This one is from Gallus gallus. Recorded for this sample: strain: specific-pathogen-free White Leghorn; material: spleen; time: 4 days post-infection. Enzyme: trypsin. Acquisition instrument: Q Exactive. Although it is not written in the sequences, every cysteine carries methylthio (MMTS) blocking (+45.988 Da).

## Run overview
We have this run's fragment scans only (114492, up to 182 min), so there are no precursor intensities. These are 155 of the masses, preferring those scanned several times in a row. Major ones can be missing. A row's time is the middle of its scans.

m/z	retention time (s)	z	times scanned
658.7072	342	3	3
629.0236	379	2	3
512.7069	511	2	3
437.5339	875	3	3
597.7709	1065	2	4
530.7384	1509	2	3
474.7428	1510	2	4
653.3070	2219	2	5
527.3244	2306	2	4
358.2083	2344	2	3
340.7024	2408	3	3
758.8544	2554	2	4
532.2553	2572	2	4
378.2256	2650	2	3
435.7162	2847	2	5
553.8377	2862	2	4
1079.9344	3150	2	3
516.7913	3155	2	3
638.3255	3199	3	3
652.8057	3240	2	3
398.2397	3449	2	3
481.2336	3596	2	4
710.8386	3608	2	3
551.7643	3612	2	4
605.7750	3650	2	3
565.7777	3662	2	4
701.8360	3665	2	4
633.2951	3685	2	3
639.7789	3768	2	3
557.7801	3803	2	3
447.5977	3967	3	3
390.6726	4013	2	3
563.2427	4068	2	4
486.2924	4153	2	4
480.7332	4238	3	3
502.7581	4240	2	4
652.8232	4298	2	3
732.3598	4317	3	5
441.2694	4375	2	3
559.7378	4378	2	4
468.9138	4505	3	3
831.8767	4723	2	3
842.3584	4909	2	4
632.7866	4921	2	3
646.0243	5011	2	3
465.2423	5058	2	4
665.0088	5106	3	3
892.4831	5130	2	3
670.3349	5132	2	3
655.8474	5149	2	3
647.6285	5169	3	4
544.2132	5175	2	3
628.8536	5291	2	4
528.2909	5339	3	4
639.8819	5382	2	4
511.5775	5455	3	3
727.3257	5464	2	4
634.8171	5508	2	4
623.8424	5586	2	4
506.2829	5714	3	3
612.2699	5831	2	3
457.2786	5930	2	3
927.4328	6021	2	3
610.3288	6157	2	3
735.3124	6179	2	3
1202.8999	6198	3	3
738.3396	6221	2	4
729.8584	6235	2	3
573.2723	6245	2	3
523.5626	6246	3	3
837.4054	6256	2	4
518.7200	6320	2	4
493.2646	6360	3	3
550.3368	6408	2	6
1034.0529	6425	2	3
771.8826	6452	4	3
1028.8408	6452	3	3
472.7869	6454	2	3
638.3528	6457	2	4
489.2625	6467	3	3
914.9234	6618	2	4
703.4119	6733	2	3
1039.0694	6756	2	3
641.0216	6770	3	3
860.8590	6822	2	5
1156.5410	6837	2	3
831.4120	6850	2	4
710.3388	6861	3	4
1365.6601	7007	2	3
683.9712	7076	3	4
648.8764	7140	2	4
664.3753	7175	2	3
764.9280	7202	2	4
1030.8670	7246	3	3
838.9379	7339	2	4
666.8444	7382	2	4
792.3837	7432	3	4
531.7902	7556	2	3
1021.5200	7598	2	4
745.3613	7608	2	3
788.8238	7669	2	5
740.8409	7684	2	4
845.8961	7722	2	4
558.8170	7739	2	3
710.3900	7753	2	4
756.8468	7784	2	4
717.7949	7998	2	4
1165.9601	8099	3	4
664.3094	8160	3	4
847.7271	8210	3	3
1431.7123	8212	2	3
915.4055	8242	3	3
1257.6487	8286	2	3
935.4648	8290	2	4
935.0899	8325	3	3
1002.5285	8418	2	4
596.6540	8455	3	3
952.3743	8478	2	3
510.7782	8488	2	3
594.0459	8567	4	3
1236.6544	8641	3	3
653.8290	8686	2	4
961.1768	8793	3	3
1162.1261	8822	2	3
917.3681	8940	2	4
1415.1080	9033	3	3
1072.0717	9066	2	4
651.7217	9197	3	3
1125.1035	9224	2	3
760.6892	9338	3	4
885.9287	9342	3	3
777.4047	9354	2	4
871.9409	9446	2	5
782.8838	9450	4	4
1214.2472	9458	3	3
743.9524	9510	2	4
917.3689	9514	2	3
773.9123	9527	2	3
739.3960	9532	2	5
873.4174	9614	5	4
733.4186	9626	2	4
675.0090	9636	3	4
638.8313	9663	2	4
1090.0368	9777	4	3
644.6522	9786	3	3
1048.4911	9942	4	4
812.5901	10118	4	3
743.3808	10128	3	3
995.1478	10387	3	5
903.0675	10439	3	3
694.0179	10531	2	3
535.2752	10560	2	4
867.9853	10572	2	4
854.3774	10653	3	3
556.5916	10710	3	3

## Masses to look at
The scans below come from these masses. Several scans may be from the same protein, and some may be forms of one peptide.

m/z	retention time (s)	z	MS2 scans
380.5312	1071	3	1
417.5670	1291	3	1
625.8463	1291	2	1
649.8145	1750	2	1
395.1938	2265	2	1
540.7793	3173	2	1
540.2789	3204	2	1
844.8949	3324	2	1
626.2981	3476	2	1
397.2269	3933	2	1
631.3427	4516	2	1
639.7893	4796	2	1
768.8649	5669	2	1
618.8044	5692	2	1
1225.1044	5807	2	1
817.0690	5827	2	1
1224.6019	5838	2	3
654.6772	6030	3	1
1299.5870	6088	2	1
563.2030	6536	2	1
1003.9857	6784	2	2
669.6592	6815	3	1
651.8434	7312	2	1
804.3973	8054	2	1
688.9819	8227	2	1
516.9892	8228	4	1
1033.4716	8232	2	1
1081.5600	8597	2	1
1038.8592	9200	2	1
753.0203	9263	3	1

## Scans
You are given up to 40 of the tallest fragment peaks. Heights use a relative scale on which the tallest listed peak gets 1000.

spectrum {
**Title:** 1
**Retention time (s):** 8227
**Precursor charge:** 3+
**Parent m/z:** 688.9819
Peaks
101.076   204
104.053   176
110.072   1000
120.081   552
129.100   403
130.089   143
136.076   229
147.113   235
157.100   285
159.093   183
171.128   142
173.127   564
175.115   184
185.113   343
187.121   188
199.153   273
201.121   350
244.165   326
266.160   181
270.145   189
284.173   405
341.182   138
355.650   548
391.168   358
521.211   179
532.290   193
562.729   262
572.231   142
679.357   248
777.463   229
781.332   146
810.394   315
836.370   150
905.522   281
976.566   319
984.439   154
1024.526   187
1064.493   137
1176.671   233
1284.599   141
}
Candidate sequences: {"PSQMEHAMETLMFTFHK": "almost certain, 99%"}
From: Protein S100-A10 (S100A10, P27003)
Fragment ions: 104.053 (imm M), 110.072 (imm H), 120.081 (imm F), 147.113 (y1), 157.100 (a2), 266.160 (y2-H2O), 284.173 (y2), 355.650 (b6++), 391.168 (b7++), 521.211 (b9++), 532.290 (y4), 562.729 (b10-H2O++), 679.357 (y5), 781.332 (b7), 810.394 (y6), 984.439 (y16++), 1024.526 (y8), 1284.599 (y10)

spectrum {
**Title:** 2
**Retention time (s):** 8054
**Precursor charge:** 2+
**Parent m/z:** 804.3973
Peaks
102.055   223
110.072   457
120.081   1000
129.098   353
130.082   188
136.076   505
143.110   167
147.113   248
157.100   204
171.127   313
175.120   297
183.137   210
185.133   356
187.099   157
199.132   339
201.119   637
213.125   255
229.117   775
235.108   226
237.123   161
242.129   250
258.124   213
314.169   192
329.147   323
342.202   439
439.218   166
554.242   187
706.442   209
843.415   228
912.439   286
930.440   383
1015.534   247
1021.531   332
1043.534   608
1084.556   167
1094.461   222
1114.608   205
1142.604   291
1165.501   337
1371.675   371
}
Candidate sequences: {"RLEDLSESIVNDFA": "highly likely, 90%"}
From: Transmembrane p24 trafficking protein 10 (TMED10, F1NA76)
Fragment ions: 102.055 (imm E), 120.081 (imm F), 237.123 (y2), 329.147 (internal-VND), 843.415 (b7), 912.439 (b8-H2O), 1015.534 (a9), 1043.534 (b9), 1114.608 (a10), 1142.604 (b10), 1371.675 (b12)

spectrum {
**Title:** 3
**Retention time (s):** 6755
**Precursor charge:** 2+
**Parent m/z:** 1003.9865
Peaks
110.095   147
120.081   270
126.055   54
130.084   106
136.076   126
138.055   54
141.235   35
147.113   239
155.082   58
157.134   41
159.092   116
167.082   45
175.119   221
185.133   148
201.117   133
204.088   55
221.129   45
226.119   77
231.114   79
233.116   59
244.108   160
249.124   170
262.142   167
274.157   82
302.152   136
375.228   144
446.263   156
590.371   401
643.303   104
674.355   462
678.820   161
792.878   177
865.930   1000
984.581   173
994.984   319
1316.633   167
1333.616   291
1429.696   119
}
Candidate sequences: {"EFPGFLENQRDPMALDK": "almost certain, 99%"}
From: Protein S100-A10 (S100A10, P27003)
Fragment ions: 120.081 (imm F), 130.084 (y1-NH3), 147.113 (y1), 155.082 (internal-PG), 249.124 (a2), 262.142 (y2), 302.152 (internal-FPG), 375.228 (y3), 446.263 (y4), 674.355 (y6), 865.930 (y15++), 994.984 (precursor-H2O++), 1316.633 (y11), 1333.616 (b11), 1429.696 (y12)

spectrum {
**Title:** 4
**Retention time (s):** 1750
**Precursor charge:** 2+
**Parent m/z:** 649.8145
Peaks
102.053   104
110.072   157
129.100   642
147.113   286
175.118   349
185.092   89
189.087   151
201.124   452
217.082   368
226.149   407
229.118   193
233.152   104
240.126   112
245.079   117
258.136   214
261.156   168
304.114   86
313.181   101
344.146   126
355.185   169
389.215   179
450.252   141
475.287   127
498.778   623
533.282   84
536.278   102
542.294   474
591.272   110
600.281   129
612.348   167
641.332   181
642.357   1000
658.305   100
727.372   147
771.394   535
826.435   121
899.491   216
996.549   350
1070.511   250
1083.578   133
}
Candidate sequences: {"VEDEVDHSIQK": "almost certain, 99%"}
From: Tetraspanin (TSPAN3, E1C6E5)
Fragment ions: 110.072 (imm H), 147.113 (y1), 201.124 (a2), 229.118 (b2), 344.146 (b3), 355.185 (y6-H2O++), 475.287 (y4), 591.272 (y10-H2O++), 600.281 (y10++), 612.348 (y5), 727.372 (y6), 826.435 (y7), 1070.511 (y9)
Probably co-isolated: SESPKEPEQLR, charge 2, m/z 650.33; its peaks: 175.118 (y1), 217.082 (b2), 304.114 (b3), 642.357 (y5), 658.305 (b6), 771.394 (y6), 899.491 (y7), 996.549 (y8), 1083.578 (y9)

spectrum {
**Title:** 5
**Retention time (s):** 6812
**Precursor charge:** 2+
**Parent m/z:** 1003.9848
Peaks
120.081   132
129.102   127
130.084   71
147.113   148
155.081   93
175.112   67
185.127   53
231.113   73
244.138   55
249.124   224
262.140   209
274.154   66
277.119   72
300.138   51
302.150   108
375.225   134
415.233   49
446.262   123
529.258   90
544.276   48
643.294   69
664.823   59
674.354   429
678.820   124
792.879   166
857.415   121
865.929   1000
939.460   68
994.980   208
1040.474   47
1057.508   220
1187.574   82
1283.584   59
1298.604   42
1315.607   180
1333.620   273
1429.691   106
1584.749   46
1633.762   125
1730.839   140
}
Same precursor as scan 3. Shared peaks include that scan's b11, y1, y2, y3, y4, y6 and y15++.
Candidate sequences: {"EFPGFLENQRDPMALDK": "almost certain, 99%"}
From: Protein S100-A10 (S100A10, P27003)
Fragment ions: 120.081 (imm F), 129.102 (y1-H2O), 147.113 (y1), 155.081 (internal-PG), 185.127 (internal-AL), 249.124 (a2), 262.140 (y2), 277.119 (b2), 300.138 (internal-PMA), 302.150 (internal-FPG), 375.225 (y3), 415.233 (internal-PGFL), 446.262 (y4), 544.276 (internal-PGFLE), 674.354 (y6), 857.415 (y15-NH3++), 865.929 (y15++), 939.460 (y16++), 994.980 (precursor-H2O++), 1187.574 (y10), 1298.604 (y11-H2O), 1315.607 (b11-H2O), 1333.620 (b11), 1730.839 (y15)

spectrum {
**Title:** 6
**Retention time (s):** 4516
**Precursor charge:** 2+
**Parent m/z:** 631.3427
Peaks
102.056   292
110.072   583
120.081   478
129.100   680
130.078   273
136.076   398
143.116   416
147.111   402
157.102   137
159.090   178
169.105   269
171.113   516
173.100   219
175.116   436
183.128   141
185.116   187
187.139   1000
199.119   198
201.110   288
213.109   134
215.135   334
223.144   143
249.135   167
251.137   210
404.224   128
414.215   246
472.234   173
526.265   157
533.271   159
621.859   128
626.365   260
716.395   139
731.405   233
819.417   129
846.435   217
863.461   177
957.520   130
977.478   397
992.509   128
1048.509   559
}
Candidate sequences: {"AVVEFSSPNIAK": "highly likely, 90%"}
From: Probable arginine--tRNA ligase, mitochondrial (RARS2, A0A8V0XEC3)
Fragment ions: 102.056 (imm E), 120.081 (imm F), 143.116 (a2), 147.111 (y1), 171.113 (b2), 716.395 (y7), 846.435 (y8-NH3), 863.461 (y8), 992.509 (y9)

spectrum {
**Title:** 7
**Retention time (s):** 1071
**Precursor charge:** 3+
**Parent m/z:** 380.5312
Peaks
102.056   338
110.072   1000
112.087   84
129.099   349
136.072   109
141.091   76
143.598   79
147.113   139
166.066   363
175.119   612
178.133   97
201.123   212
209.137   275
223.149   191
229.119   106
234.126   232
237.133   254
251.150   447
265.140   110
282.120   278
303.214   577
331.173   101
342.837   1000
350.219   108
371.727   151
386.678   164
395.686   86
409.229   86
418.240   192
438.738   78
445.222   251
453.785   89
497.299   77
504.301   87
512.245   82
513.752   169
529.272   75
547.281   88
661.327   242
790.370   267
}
Candidate sequences: {"LHVENEDKR": "almost certain, 99%"}
From: Coatomer subunit delta (ARCN1, Q5ZL57)
Fragment ions: 102.056 (imm E), 110.072 (imm H), 112.087 (imm R-NH3), 143.598 (y2-NH3++), 175.119 (y1), 201.123 (internal-VE-CO), 229.119 (internal-VE), 237.133 (internal-HV), 251.150 (b2), 265.140 (y4-H2O++), 303.214 (y2), 342.837 (y8+++), 350.219 (b3), 395.686 (y6++), 418.240 (y3), 445.222 (y7++), 513.752 (y8++), 529.272 (y4-H2O), 547.281 (y4), 661.327 (y5), 790.370 (y6)

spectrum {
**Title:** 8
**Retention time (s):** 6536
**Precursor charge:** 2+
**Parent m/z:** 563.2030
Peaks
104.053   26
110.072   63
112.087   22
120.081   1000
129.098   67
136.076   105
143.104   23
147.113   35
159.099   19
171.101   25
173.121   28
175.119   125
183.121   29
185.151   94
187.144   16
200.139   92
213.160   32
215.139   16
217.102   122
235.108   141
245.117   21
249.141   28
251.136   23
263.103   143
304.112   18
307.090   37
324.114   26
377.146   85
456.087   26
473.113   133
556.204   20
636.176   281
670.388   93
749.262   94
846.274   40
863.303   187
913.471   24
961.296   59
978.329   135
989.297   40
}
Candidate sequences: {"FDNLYCCR": "almost certain, 99%"}
From: Adenosylhomocysteinase like 1 (AHCYL1, A0A8V1A1S6)
Fragment ions: 112.087 (imm R-NH3), 120.081 (imm F), 136.076 (imm Y), 175.119 (y1), 235.108 (a2), 263.103 (b2), 307.090 (y2-NH3), 324.114 (y2), 377.146 (b3), 456.087 (y3-NH3), 473.113 (y3), 636.176 (y4), 749.262 (y5), 846.274 (y6-NH3), 863.303 (y6), 961.296 (y7-NH3), 978.329 (y7)

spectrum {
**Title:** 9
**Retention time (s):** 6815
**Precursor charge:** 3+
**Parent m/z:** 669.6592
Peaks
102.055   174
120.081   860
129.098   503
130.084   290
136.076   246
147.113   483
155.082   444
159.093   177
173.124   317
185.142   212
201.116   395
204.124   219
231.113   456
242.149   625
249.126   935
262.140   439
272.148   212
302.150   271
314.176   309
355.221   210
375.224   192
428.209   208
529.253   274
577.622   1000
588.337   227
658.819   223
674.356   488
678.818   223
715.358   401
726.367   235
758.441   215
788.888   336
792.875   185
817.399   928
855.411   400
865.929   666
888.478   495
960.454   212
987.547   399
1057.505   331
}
The same neutral mass as scan 5, in a different charge state and at about the same time. Recurring here: that scan's y1, y2, y3, y6 and y15++.
Candidate sequences: {"EFPGFLENQRDPMALDK": "almost certain, 99%"}
From: Protein S100-A10 (S100A10, P27003)
Fragment ions: 102.055 (a1), 120.081 (imm F), 147.113 (y1), 249.126 (a2), 262.140 (y2), 302.150 (internal-FPG), 375.224 (y3), 577.622 (y15+++), 658.819 (y11++), 674.356 (y6), 715.358 (y12++), 788.888 (y13++), 817.399 (y14++), 865.929 (y15++)

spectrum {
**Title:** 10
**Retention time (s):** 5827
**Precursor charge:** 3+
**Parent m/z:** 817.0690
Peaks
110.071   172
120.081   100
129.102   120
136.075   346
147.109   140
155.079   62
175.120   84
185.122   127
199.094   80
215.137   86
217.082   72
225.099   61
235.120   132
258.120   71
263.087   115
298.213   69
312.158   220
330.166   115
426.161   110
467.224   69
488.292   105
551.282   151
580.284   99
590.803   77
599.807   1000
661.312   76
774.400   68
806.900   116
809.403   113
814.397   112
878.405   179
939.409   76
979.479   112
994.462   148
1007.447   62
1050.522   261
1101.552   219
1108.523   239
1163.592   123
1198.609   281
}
Candidate sequences: {"DTLVTGEYEIGAPPGSSSGPSANLK picked at isotope +2": "about even, 60%"}
From: Transmembrane p24 trafficking protein 10 (TMED10, F1NA76), if the peptide is right
Fragment ions: 129.102 (y1-H2O), 136.075 (imm Y), 215.137 (internal-TL), 217.082 (b2), 312.158 (b3-H2O), 330.166 (b3), 551.282 (y12++), 590.803 (y13-H2O++), 599.807 (y13++), 1050.522 (y22-H2O++), 1101.552 (y12), 1198.609 (y13)

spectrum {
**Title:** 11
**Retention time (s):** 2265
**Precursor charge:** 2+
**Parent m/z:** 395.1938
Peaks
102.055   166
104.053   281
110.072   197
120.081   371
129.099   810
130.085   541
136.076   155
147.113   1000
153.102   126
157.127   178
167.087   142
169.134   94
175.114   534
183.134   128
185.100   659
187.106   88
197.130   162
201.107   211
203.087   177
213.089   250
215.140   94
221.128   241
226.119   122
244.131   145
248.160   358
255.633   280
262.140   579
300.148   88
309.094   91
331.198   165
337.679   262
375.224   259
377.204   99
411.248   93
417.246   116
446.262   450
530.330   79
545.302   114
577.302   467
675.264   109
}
Against scan 5, the neutral mass is about 1217.58 Da lighter. Shared peaks include scan 5's y1, y2, y3 and y4.
Candidate sequences: {"DPMALDK": "almost certain, 99%"}
From: Protein S100-A10 (S100A10, P27003)
Fragment ions: 104.053 (imm M), 130.085 (y1-NH3), 147.113 (y1), 203.087 (internal-MA), 213.089 (b2), 244.131 (y2-H2O), 262.140 (y2), 337.679 (y6++), 375.224 (y3), 446.262 (y4), 577.302 (y5)

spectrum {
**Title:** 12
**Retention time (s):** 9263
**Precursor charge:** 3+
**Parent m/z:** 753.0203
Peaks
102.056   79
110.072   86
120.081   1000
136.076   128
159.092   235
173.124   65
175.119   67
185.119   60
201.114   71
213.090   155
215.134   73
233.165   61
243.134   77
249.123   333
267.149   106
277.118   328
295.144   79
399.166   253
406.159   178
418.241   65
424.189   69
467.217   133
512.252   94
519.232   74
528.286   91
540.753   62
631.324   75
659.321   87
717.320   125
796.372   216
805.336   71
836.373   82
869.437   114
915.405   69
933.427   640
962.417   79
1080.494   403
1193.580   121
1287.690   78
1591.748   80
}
Candidate sequences: {"FEELFPDWIFPSESDRDK": "highly likely, 90%"}
From: Mitogen-activated protein kinase 9 (MAPK9, P79996)
Fragment ions: 102.056 (imm E), 120.081 (imm F), 159.092 (imm W), 243.134 (internal-EL), 249.123 (a2), 277.118 (b2), 399.166 (internal-PDW), 406.159 (b3), 418.241 (y3), 467.217 (y8++), 512.252 (internal-PDWI), 540.753 (y9++), 659.321 (internal-PDWIF), 796.372 (y13++), 836.373 (y7), 933.427 (y8), 1080.494 (y9), 1193.580 (y10), 1591.748 (y13)

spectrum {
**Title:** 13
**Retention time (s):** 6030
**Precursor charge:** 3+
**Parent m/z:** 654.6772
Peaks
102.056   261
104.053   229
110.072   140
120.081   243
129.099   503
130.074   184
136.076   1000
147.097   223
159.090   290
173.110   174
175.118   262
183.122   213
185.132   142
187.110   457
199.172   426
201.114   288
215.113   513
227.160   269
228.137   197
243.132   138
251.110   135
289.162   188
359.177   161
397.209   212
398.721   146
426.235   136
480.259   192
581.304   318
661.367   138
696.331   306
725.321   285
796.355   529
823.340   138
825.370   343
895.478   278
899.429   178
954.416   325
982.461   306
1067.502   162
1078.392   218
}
Candidate sequences: {"KVPGVTAIELEEDTGTFR": "highly likely, 90%"}
From: FMR1 autosomal homolog 1 (FXR1, A0A8V0YXD7)
Fragment ions: 102.056 (imm E), 120.081 (imm F), 175.118 (y1), 480.259 (y4), 581.304 (y5), 696.331 (y6), 825.370 (y7), 954.416 (y8), 1067.502 (y9)

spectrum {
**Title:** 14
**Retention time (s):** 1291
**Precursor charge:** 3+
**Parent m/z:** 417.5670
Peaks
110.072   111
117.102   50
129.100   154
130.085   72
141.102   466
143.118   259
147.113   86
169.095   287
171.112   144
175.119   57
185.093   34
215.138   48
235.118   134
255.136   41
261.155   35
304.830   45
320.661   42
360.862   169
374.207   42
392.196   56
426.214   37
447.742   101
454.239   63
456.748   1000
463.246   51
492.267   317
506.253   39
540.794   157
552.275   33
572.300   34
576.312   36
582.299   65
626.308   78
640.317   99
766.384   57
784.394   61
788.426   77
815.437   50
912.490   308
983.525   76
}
Candidate sequences: {"VAPAPSRPSGPSK": "almost certain, 99%"}
From: Coatomer subunit delta (ARCN1, Q5ZL57)
Fragment ions: 130.085 (y1-NH3), 141.102 (internal-AP-CO), 143.118 (a2), 147.113 (y1), 169.095 (internal-AP), 171.112 (b2), 185.093 (internal-PS), 360.862 (y11+++), 447.742 (y9-H2O++), 456.748 (y9++), 492.267 (y10++), 540.794 (y11++), 572.300 (y6), 576.312 (y12++), 582.299 (internal-PSRPSG), 815.437 (y8), 912.490 (y9), 983.525 (y10)

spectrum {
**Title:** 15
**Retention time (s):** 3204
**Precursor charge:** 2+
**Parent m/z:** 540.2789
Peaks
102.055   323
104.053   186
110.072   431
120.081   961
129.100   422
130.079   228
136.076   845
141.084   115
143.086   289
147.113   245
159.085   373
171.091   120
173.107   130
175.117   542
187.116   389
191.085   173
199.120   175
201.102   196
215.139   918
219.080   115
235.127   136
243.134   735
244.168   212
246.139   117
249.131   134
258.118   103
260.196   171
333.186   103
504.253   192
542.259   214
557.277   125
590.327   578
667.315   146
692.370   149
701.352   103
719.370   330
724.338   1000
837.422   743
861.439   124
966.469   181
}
Candidate sequences: {"LEIGYNTNR": "almost certain, 99%"}
From: Transmembrane 9 superfamily member (TM9SF3, A0A8V0ZCD6)
Fragment ions: 102.055 (imm E), 136.076 (imm Y), 175.117 (y1), 215.139 (a2), 243.134 (b2), 504.253 (y4), 667.315 (y5), 724.338 (y6), 837.422 (y7), 966.469 (y8)

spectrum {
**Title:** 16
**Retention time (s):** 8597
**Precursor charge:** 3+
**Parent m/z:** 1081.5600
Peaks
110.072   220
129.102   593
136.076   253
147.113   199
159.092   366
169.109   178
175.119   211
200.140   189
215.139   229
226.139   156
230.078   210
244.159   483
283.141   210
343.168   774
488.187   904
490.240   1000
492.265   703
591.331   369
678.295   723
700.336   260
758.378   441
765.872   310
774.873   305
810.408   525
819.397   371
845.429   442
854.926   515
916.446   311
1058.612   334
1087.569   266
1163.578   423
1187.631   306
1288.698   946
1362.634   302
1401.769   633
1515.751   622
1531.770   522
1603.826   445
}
Candidate sequences: {"KAPGFGGFGSSAVSGGTTAAMITETIIETEKPK picked at isotope +2": "highly likely, 90%"}
From: Coatomer subunit delta (ARCN1, Q5ZL57)
Fragment ions: 129.102 (y1-H2O), 147.113 (y1), 200.140 (b2), 774.873 (b18-H2O++), 810.408 (b19-H2O++), 819.397 (b19++), 854.926 (b20++), 1058.612 (y9), 1163.578 (b13), 1187.631 (y10), 1288.698 (y11), 1401.769 (y12)

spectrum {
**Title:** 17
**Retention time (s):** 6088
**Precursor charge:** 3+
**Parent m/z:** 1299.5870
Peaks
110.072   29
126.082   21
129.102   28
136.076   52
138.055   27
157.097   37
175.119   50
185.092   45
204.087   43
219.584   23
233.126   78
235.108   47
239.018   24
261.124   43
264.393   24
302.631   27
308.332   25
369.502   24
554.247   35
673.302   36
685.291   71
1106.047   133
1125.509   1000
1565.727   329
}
Candidate sequences: none found

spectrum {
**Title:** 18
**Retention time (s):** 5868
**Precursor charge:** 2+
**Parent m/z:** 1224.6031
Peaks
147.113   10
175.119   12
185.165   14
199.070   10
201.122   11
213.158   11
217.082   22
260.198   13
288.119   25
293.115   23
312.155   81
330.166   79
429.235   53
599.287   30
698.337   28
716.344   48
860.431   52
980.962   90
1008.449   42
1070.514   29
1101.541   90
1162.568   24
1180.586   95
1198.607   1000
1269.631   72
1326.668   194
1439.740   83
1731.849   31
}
Candidate sequences: {"DTLVTGEYEIGAPPGSSSGPSANLK picked at isotope +1": "almost certain, 99%"}
From: Transmembrane p24 trafficking protein 10 (TMED10, F1NA76)
Fragment ions: 147.113 (y1), 185.165 (internal-LV-CO), 199.070 (b2-H2O), 201.122 (internal-VT), 213.158 (internal-LV), 217.082 (b2), 260.198 (y2), 288.119 (internal-TGE), 293.115 (internal-EY), 312.155 (b3-H2O), 330.166 (b3), 429.235 (b4), 698.337 (b7-H2O), 716.344 (b7), 1008.449 (b9), 1101.541 (y12), 1180.586 (y13-H2O), 1198.607 (y13), 1269.631 (y14), 1326.668 (y15), 1439.740 (y16), 1731.849 (y18)

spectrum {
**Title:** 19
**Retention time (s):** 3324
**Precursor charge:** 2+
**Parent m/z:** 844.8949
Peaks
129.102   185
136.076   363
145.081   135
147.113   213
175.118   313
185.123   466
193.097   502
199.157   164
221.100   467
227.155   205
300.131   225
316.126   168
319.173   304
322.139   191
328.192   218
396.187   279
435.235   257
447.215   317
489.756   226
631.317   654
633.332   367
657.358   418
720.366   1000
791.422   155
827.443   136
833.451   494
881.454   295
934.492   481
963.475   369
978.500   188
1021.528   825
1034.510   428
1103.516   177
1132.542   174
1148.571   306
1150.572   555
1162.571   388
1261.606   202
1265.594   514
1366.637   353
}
Candidate sequences: {"GYTTDESTLSSVQGSR picked at isotope +1": "almost certain, 99%"}
From: FMR1 autosomal homolog 1 (FXR1, A0A8V0YXD7)
Fragment ions: 136.076 (imm Y), 175.118 (y1), 193.097 (a2), 319.173 (y3), 322.139 (b3), 633.332 (y6), 720.366 (y7), 833.451 (y8), 934.492 (y9), 1021.528 (y10), 1132.542 (y11-H2O), 1150.572 (y11), 1265.594 (y12), 1366.637 (y13)

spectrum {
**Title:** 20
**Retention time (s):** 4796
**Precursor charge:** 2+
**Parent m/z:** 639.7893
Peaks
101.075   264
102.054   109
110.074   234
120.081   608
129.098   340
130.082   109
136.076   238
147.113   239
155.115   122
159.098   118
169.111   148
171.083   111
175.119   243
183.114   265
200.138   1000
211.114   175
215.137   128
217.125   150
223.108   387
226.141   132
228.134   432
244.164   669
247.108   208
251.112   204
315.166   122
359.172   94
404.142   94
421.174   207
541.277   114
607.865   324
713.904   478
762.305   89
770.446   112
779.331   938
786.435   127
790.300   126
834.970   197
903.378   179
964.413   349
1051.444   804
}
Candidate sequences: {"NLSGQPNFPCR": "almost certain, 99%"}
From: Transmembrane 9 superfamily member (TM9SF3, A0A8V0ZCD6)
Fragment ions: 120.081 (imm F), 175.119 (y1), 200.138 (a2), 228.134 (b2), 315.166 (b3), 359.172 (internal-PNF), 404.142 (y3-NH3), 762.305 (y6-NH3), 779.331 (y6), 964.413 (y8), 1051.444 (y9)

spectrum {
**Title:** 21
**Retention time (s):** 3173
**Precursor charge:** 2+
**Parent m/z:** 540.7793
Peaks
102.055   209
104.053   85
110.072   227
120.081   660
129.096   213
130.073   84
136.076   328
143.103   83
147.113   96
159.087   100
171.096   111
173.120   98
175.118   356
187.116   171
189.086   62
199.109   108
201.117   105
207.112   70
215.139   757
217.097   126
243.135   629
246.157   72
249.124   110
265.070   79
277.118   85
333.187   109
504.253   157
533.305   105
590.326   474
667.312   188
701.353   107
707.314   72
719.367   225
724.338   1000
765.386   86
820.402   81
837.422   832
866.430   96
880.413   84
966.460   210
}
Candidate sequences: {"LEIGYNTNR picked at isotope +1": "almost certain, 99%"}
From: Transmembrane 9 superfamily member (TM9SF3, A0A8V0ZCD6)
Fragment ions: 102.055 (imm E), 136.076 (imm Y), 175.118 (y1), 215.139 (a2), 243.135 (b2), 504.253 (y4), 667.312 (y5), 707.314 (y6-NH3), 724.338 (y6), 820.402 (y7-NH3), 837.422 (y7), 966.460 (y8)

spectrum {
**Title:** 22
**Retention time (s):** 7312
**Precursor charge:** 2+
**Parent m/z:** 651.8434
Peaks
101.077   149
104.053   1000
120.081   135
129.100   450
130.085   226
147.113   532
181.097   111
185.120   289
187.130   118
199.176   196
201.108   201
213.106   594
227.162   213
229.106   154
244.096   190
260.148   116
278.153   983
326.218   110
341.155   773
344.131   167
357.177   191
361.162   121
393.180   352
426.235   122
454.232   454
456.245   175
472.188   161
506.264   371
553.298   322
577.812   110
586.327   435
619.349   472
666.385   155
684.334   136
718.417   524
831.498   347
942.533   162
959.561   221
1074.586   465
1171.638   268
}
Candidate sequences: {"MPDQLVILDMK": "almost certain, 99%"}
From: Transmembrane p24 trafficking protein 10 (TMED10, F1NA76)
Fragment ions: 104.053 (imm M), 130.085 (y1-NH3), 147.113 (y1), 201.108 (a2), 278.153 (y2), 344.131 (b3), 357.177 (internal-DQL), 393.180 (y3), 454.232 (internal-PDQL), 456.245 (internal-DQLV), 472.188 (b4), 506.264 (y4), 553.298 (internal-PDQLV), 577.812 (y10-NH3++), 586.327 (y10++), 619.349 (y5), 666.385 (internal-PDQLVI), 684.334 (b6), 718.417 (y6), 831.498 (y7), 942.533 (y8-NH3), 959.561 (y8), 1074.586 (y9), 1171.638 (y10)

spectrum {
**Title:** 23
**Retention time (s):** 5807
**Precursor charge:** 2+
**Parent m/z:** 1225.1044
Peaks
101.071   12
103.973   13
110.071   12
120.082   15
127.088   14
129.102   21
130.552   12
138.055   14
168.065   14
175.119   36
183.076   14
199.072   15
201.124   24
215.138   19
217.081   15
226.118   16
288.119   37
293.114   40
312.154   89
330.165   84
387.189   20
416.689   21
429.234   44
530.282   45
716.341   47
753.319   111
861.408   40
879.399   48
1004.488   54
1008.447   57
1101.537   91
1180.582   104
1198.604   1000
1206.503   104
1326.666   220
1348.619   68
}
Candidate sequences: {"DTLVTGEYEIGAPPGSSSGPSANLK picked at isotope +2": "highly likely, 90%"}
From: Transmembrane p24 trafficking protein 10 (TMED10, F1NA76)
Fragment ions: 129.102 (y1-H2O), 199.072 (b2-H2O), 201.124 (internal-VT), 215.138 (internal-TL), 217.081 (b2), 226.118 (internal-GAP), 288.119 (internal-TGE), 293.114 (internal-EY), 312.154 (b3-H2O), 330.165 (b3), 387.189 (internal-VTGE), 429.234 (b4), 530.282 (b5), 716.341 (b7), 861.408 (b8-H2O), 879.399 (b8), 1004.488 (y11), 1008.447 (b9), 1101.537 (y12), 1180.582 (y13-H2O), 1198.604 (y13), 1326.666 (y15)

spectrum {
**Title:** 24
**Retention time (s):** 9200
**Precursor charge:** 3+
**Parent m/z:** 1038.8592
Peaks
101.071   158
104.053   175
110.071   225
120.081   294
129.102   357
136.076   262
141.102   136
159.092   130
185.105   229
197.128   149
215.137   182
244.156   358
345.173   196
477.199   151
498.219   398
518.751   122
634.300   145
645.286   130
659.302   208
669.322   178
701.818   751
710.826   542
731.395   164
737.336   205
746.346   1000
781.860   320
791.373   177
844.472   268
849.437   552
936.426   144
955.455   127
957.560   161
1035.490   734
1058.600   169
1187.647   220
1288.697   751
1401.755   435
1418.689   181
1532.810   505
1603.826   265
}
Candidate sequences: {"APGFGGFGSSAVSGGTTAAMITETIIETEKPK picked at isotope +2": "highly likely, 90%"}
From: Coatomer subunit delta (ARCN1, Q5ZL57)
Fragment ions: 104.053 (imm M), 120.081 (imm F), 129.102 (y1-H2O), 141.102 (a2), 345.173 (internal-SSAV), 634.300 (b7), 731.395 (y6), 844.472 (y7), 936.426 (b11), 957.560 (y8), 1035.490 (b12), 1058.600 (y9), 1187.647 (y10), 1288.697 (y11), 1532.810 (y13)

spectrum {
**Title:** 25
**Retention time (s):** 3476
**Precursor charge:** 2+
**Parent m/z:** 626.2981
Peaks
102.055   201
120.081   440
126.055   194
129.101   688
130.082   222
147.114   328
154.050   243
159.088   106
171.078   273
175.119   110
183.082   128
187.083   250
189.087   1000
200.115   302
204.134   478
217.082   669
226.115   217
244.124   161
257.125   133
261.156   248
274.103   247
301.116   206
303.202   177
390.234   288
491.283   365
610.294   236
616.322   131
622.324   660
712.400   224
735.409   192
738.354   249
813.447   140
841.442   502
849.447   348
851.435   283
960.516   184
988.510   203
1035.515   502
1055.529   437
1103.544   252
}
Candidate sequences: {"SEGENIMTSVGK": "almost certain, 99%"}
From: Coatomer subunit delta (ARCN1, Q5ZL57)
Fragment ions: 102.055 (imm E), 129.101 (y1-H2O), 147.114 (y1), 189.087 (a2), 204.134 (y2), 217.082 (b2), 274.103 (b3), 301.116 (internal-GEN), 303.202 (y3), 390.234 (y4), 491.283 (y5), 622.324 (y6), 735.409 (y7), 849.447 (y8), 1035.515 (y10)

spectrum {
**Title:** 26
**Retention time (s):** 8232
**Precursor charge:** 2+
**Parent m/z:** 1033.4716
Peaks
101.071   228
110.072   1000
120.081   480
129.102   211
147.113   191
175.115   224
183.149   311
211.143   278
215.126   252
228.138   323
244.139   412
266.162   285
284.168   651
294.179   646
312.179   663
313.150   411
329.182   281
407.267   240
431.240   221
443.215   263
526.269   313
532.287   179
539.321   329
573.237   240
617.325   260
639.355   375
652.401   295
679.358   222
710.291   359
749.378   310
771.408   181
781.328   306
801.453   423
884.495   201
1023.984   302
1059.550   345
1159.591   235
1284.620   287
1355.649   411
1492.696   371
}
Candidate sequences: {"PSQMEHAMETLMFTFHK picked at isotope +1": "almost certain, 99%"}
From: Protein S100-A10 (S100A10, P27003)
Fragment ions: 101.071 (imm Q), 110.072 (imm H), 120.081 (imm F), 129.102 (y1-H2O), 147.113 (y1), 266.162 (y2-H2O), 284.168 (y2), 313.150 (b3), 431.240 (y3), 532.287 (y4), 573.237 (b5), 679.358 (y5), 710.291 (b6), 781.328 (b7), 1284.620 (y10), 1355.649 (y11), 1492.696 (y12)

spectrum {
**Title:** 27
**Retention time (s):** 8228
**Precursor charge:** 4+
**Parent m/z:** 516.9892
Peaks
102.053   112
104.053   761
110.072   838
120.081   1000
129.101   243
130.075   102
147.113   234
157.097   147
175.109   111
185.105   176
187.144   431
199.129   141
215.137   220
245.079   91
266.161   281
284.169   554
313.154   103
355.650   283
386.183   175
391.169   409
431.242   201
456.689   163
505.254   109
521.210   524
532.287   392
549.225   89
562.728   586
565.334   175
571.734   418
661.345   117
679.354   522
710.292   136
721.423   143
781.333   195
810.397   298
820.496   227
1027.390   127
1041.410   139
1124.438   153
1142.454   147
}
Same neutral mass as scan 1, in a different charge state and at about the same time. Shared peaks include that scan's b7, b7++, b9++, y1, y2, y4, y5 and y6.
Candidate sequences: {"PSQMEHAMETLMFTFHK": "almost certain, 99%"}
From: Protein S100-A10 (S100A10, P27003)
Fragment ions: 104.053 (imm M), 110.072 (imm H), 120.081 (imm F), 129.101 (y1-H2O), 147.113 (y1), 157.097 (a2), 187.144 (internal-TL-CO), 215.137 (internal-TL), 266.161 (y2-H2O), 284.169 (y2), 313.154 (b3), 355.650 (b6++), 386.183 (internal-TFH), 391.169 (b7++), 431.242 (y3), 456.689 (b8++), 521.210 (b9++), 532.287 (y4), 562.728 (b10-H2O++), 571.734 (b10++), 661.345 (y5-H2O), 679.354 (y5), 710.292 (b6), 781.333 (b7), 810.397 (y6), 1041.410 (b9), 1142.454 (b10)

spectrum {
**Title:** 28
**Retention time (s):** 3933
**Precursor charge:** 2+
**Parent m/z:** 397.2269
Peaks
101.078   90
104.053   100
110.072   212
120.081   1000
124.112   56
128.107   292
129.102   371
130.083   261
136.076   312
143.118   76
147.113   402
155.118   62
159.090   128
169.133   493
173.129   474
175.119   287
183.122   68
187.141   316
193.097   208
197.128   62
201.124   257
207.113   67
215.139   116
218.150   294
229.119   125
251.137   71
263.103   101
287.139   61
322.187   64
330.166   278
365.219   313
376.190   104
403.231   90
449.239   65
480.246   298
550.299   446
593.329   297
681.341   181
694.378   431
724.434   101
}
Candidate sequences: {"VTLDFAK": "highly likely, 90%"}
Fragment ions: 120.081 (imm F), 129.102 (y1-H2O), 147.113 (y1), 173.129 (a2), 197.128 (internal-TL-H2O), 201.124 (b2), 215.139 (internal-TL), 218.150 (y2), 229.119 (internal-LD), 263.103 (internal-DF), 330.166 (internal-TLD), 365.219 (y3), 376.190 (internal-LDF), 480.246 (y4), 593.329 (y5), 694.378 (y6)

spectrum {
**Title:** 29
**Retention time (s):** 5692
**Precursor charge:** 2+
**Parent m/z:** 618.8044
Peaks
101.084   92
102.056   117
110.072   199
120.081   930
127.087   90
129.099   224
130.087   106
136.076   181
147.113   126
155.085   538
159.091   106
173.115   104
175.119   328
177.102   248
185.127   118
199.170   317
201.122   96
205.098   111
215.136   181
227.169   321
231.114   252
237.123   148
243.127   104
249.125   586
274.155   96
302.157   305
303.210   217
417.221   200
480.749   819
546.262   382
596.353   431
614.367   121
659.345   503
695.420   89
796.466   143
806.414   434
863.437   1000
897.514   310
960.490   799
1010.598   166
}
Against scan 5, the neutral mass is about 770.36 Da lighter. Shifted by that mass, divided by the ion's charge: that scan's y10 to 417.221 (y3 here), y15 to 960.490 (y8 here), y15++ to 480.749 (y8++ here).
Candidate sequences: {"EFPGFLENQR": "almost certain, 99%"}
From: Protein S100-A10 (S100A10, P27003)
Fragment ions: 102.056 (a1), 120.081 (imm F), 175.119 (y1), 177.102 (internal-GF-CO), 205.098 (internal-GF), 249.125 (a2), 417.221 (y3), 480.749 (y8++), 546.262 (y4), 659.345 (y5), 806.414 (y6), 863.437 (y7), 960.490 (y8)

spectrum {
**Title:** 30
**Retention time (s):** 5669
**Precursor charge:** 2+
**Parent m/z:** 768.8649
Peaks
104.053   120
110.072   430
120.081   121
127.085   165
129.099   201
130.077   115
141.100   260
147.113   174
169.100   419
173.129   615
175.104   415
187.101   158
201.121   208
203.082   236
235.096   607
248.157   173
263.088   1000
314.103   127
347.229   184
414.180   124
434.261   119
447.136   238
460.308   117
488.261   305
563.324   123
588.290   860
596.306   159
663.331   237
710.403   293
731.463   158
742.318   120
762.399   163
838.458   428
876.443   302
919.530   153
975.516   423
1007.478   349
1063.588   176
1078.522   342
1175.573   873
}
Candidate sequences: {"LCVPAMNVNDSVTK": "almost certain, 99%"}
From: Adenosylhomocysteinase like 1 (AHCYL1, A0A8V1A1S6)
Fragment ions: 104.053 (imm M), 147.113 (y1), 235.096 (a2), 263.088 (b2), 347.229 (y3), 414.180 (internal-PAMN), 434.261 (y4), 588.290 (y11++), 663.331 (y6), 762.399 (y7), 876.443 (y8), 1007.478 (y9), 1078.522 (y10), 1175.573 (y11)

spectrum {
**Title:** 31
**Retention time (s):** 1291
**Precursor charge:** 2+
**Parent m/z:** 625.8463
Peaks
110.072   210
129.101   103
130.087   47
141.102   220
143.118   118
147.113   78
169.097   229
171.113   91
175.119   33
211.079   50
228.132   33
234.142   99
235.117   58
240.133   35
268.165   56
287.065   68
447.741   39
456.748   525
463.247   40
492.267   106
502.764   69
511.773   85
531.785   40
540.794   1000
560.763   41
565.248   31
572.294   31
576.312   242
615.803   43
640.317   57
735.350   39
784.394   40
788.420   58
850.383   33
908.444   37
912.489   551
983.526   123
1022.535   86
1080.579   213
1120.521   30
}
Same neutral mass as scan 14, in a different charge state and at about the same time. Shared peaks include that scan's b2, y1, y9, y9++, y10, y10++, y11++ and y12++.
Candidate sequences: {"VAPAPSRPSGPSK": "almost certain, 99%"}
From: Coatomer subunit delta (ARCN1, Q5ZL57)
Fragment ions: 129.101 (y1-H2O), 130.087 (y1-NH3), 141.102 (internal-AP-CO), 143.118 (a2), 147.113 (y1), 169.097 (internal-AP), 171.113 (b2), 234.142 (y2), 240.133 (internal-APA), 268.165 (b3), 447.741 (y9-H2O++), 456.748 (y9++), 492.267 (y10++), 531.785 (y11-H2O++), 540.794 (y11++), 576.312 (y12++), 912.489 (y9), 983.526 (y10), 1080.579 (y11)

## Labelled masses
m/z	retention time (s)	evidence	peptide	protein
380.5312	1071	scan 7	LHVENEDKR	ARCN1
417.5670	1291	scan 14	VAPAPSRPSGPSK	ARCN1
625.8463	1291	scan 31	VAPAPSRPSGPSK	ARCN1
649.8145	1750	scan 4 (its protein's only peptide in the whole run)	VEDEVDHSIQK	TSPAN3 (rests on one peptide)
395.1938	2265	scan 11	DPMALDK	S100A10
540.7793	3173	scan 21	LEIGYNTNR picked at isotope +1	TM9SF3
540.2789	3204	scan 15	LEIGYNTNR	TM9SF3
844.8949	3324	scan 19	GYTTDESTLSSVQGSR picked at isotope +1	FXR1
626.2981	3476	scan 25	SEGENIMTSVGK	ARCN1
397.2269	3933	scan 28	VTLDFAK	-
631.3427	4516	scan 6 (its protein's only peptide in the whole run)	AVVEFSSPNIAK	RARS2 (rests on one peptide)
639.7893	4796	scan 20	NLSGQPNFPCR	TM9SF3
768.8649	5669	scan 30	LCVPAMNVNDSVTK	AHCYL1
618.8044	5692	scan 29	EFPGFLENQR	S100A10
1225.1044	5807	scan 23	DTLVTGEYEIGAPPGSSSGPSANLK picked at isotope +2	TMED10
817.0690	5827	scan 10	DTLVTGEYEIGAPPGSSSGPSANLK picked at isotope +2 (uncertain)	TMED10, if the peptide is right
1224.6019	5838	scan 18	DTLVTGEYEIGAPPGSSSGPSANLK picked at isotope +1	TMED10
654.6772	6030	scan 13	KVPGVTAIELEEDTGTFR	FXR1
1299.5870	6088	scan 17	unknown	-
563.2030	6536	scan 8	FDNLYCCR	AHCYL1
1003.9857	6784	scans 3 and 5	EFPGFLENQRDPMALDK	S100A10
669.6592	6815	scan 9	EFPGFLENQRDPMALDK	S100A10
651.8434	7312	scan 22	MPDQLVILDMK	TMED10
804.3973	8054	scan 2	RLEDLSESIVNDFA	TMED10
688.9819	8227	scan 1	PSQMEHAMETLMFTFHK	S100A10
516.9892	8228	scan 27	PSQMEHAMETLMFTFHK	S100A10
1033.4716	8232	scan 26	PSQMEHAMETLMFTFHK picked at isotope +1	S100A10
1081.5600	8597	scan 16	KAPGFGGFGSSAVSGGTTAAMITETIIETEKPK picked at isotope +2	ARCN1
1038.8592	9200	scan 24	APGFGGFGSSAVSGGTTAAMITETIIETEKPK picked at isotope +2	ARCN1
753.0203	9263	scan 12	FEELFPDWIFPSESDRDK	MAPK9

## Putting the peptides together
- Scans 1, 3, 5, 9, 11, 26, 27 and 29: 4 peptides of Protein S100-A10 (S100A10, P27003). These scans cover residues 2-18 and 38-54 of its 97 residues.
- Scans 2, 18, 22 and 23: 3 peptides of Transmembrane p24 trafficking protein 10 (TMED10, F1NA76). These scans cover residues 48-72, 117-127 and 153-166 of its 219 residues. Scan 10 may belong here too.
- Scans 7, 14, 16, 24, 25 and 31: 5 peptides of Coatomer subunit delta (ARCN1, Q5ZL57). These scans cover residues 179-224, 244-255 and 314-322 of its 510 residues.
- Scans 8 and 30: 2 peptides of Adenosylhomocysteinase like 1 (AHCYL1, A0A8V1A1S6). These scans cover residues 347-360 and 363-370 of its 606 residues.
- Scans 13 and 19: 2 peptides of FMR1 autosomal homolog 1 (FXR1, A0A8V0YXD7). These scans cover residues 246-263 and 395-410 of its 677 residues.
- Scans 15, 20 and 21: 2 peptides of Transmembrane 9 superfamily member (TM9SF3, A0A8V0ZCD6). These scans cover residues 231-239 and 489-499 of its 659 residues.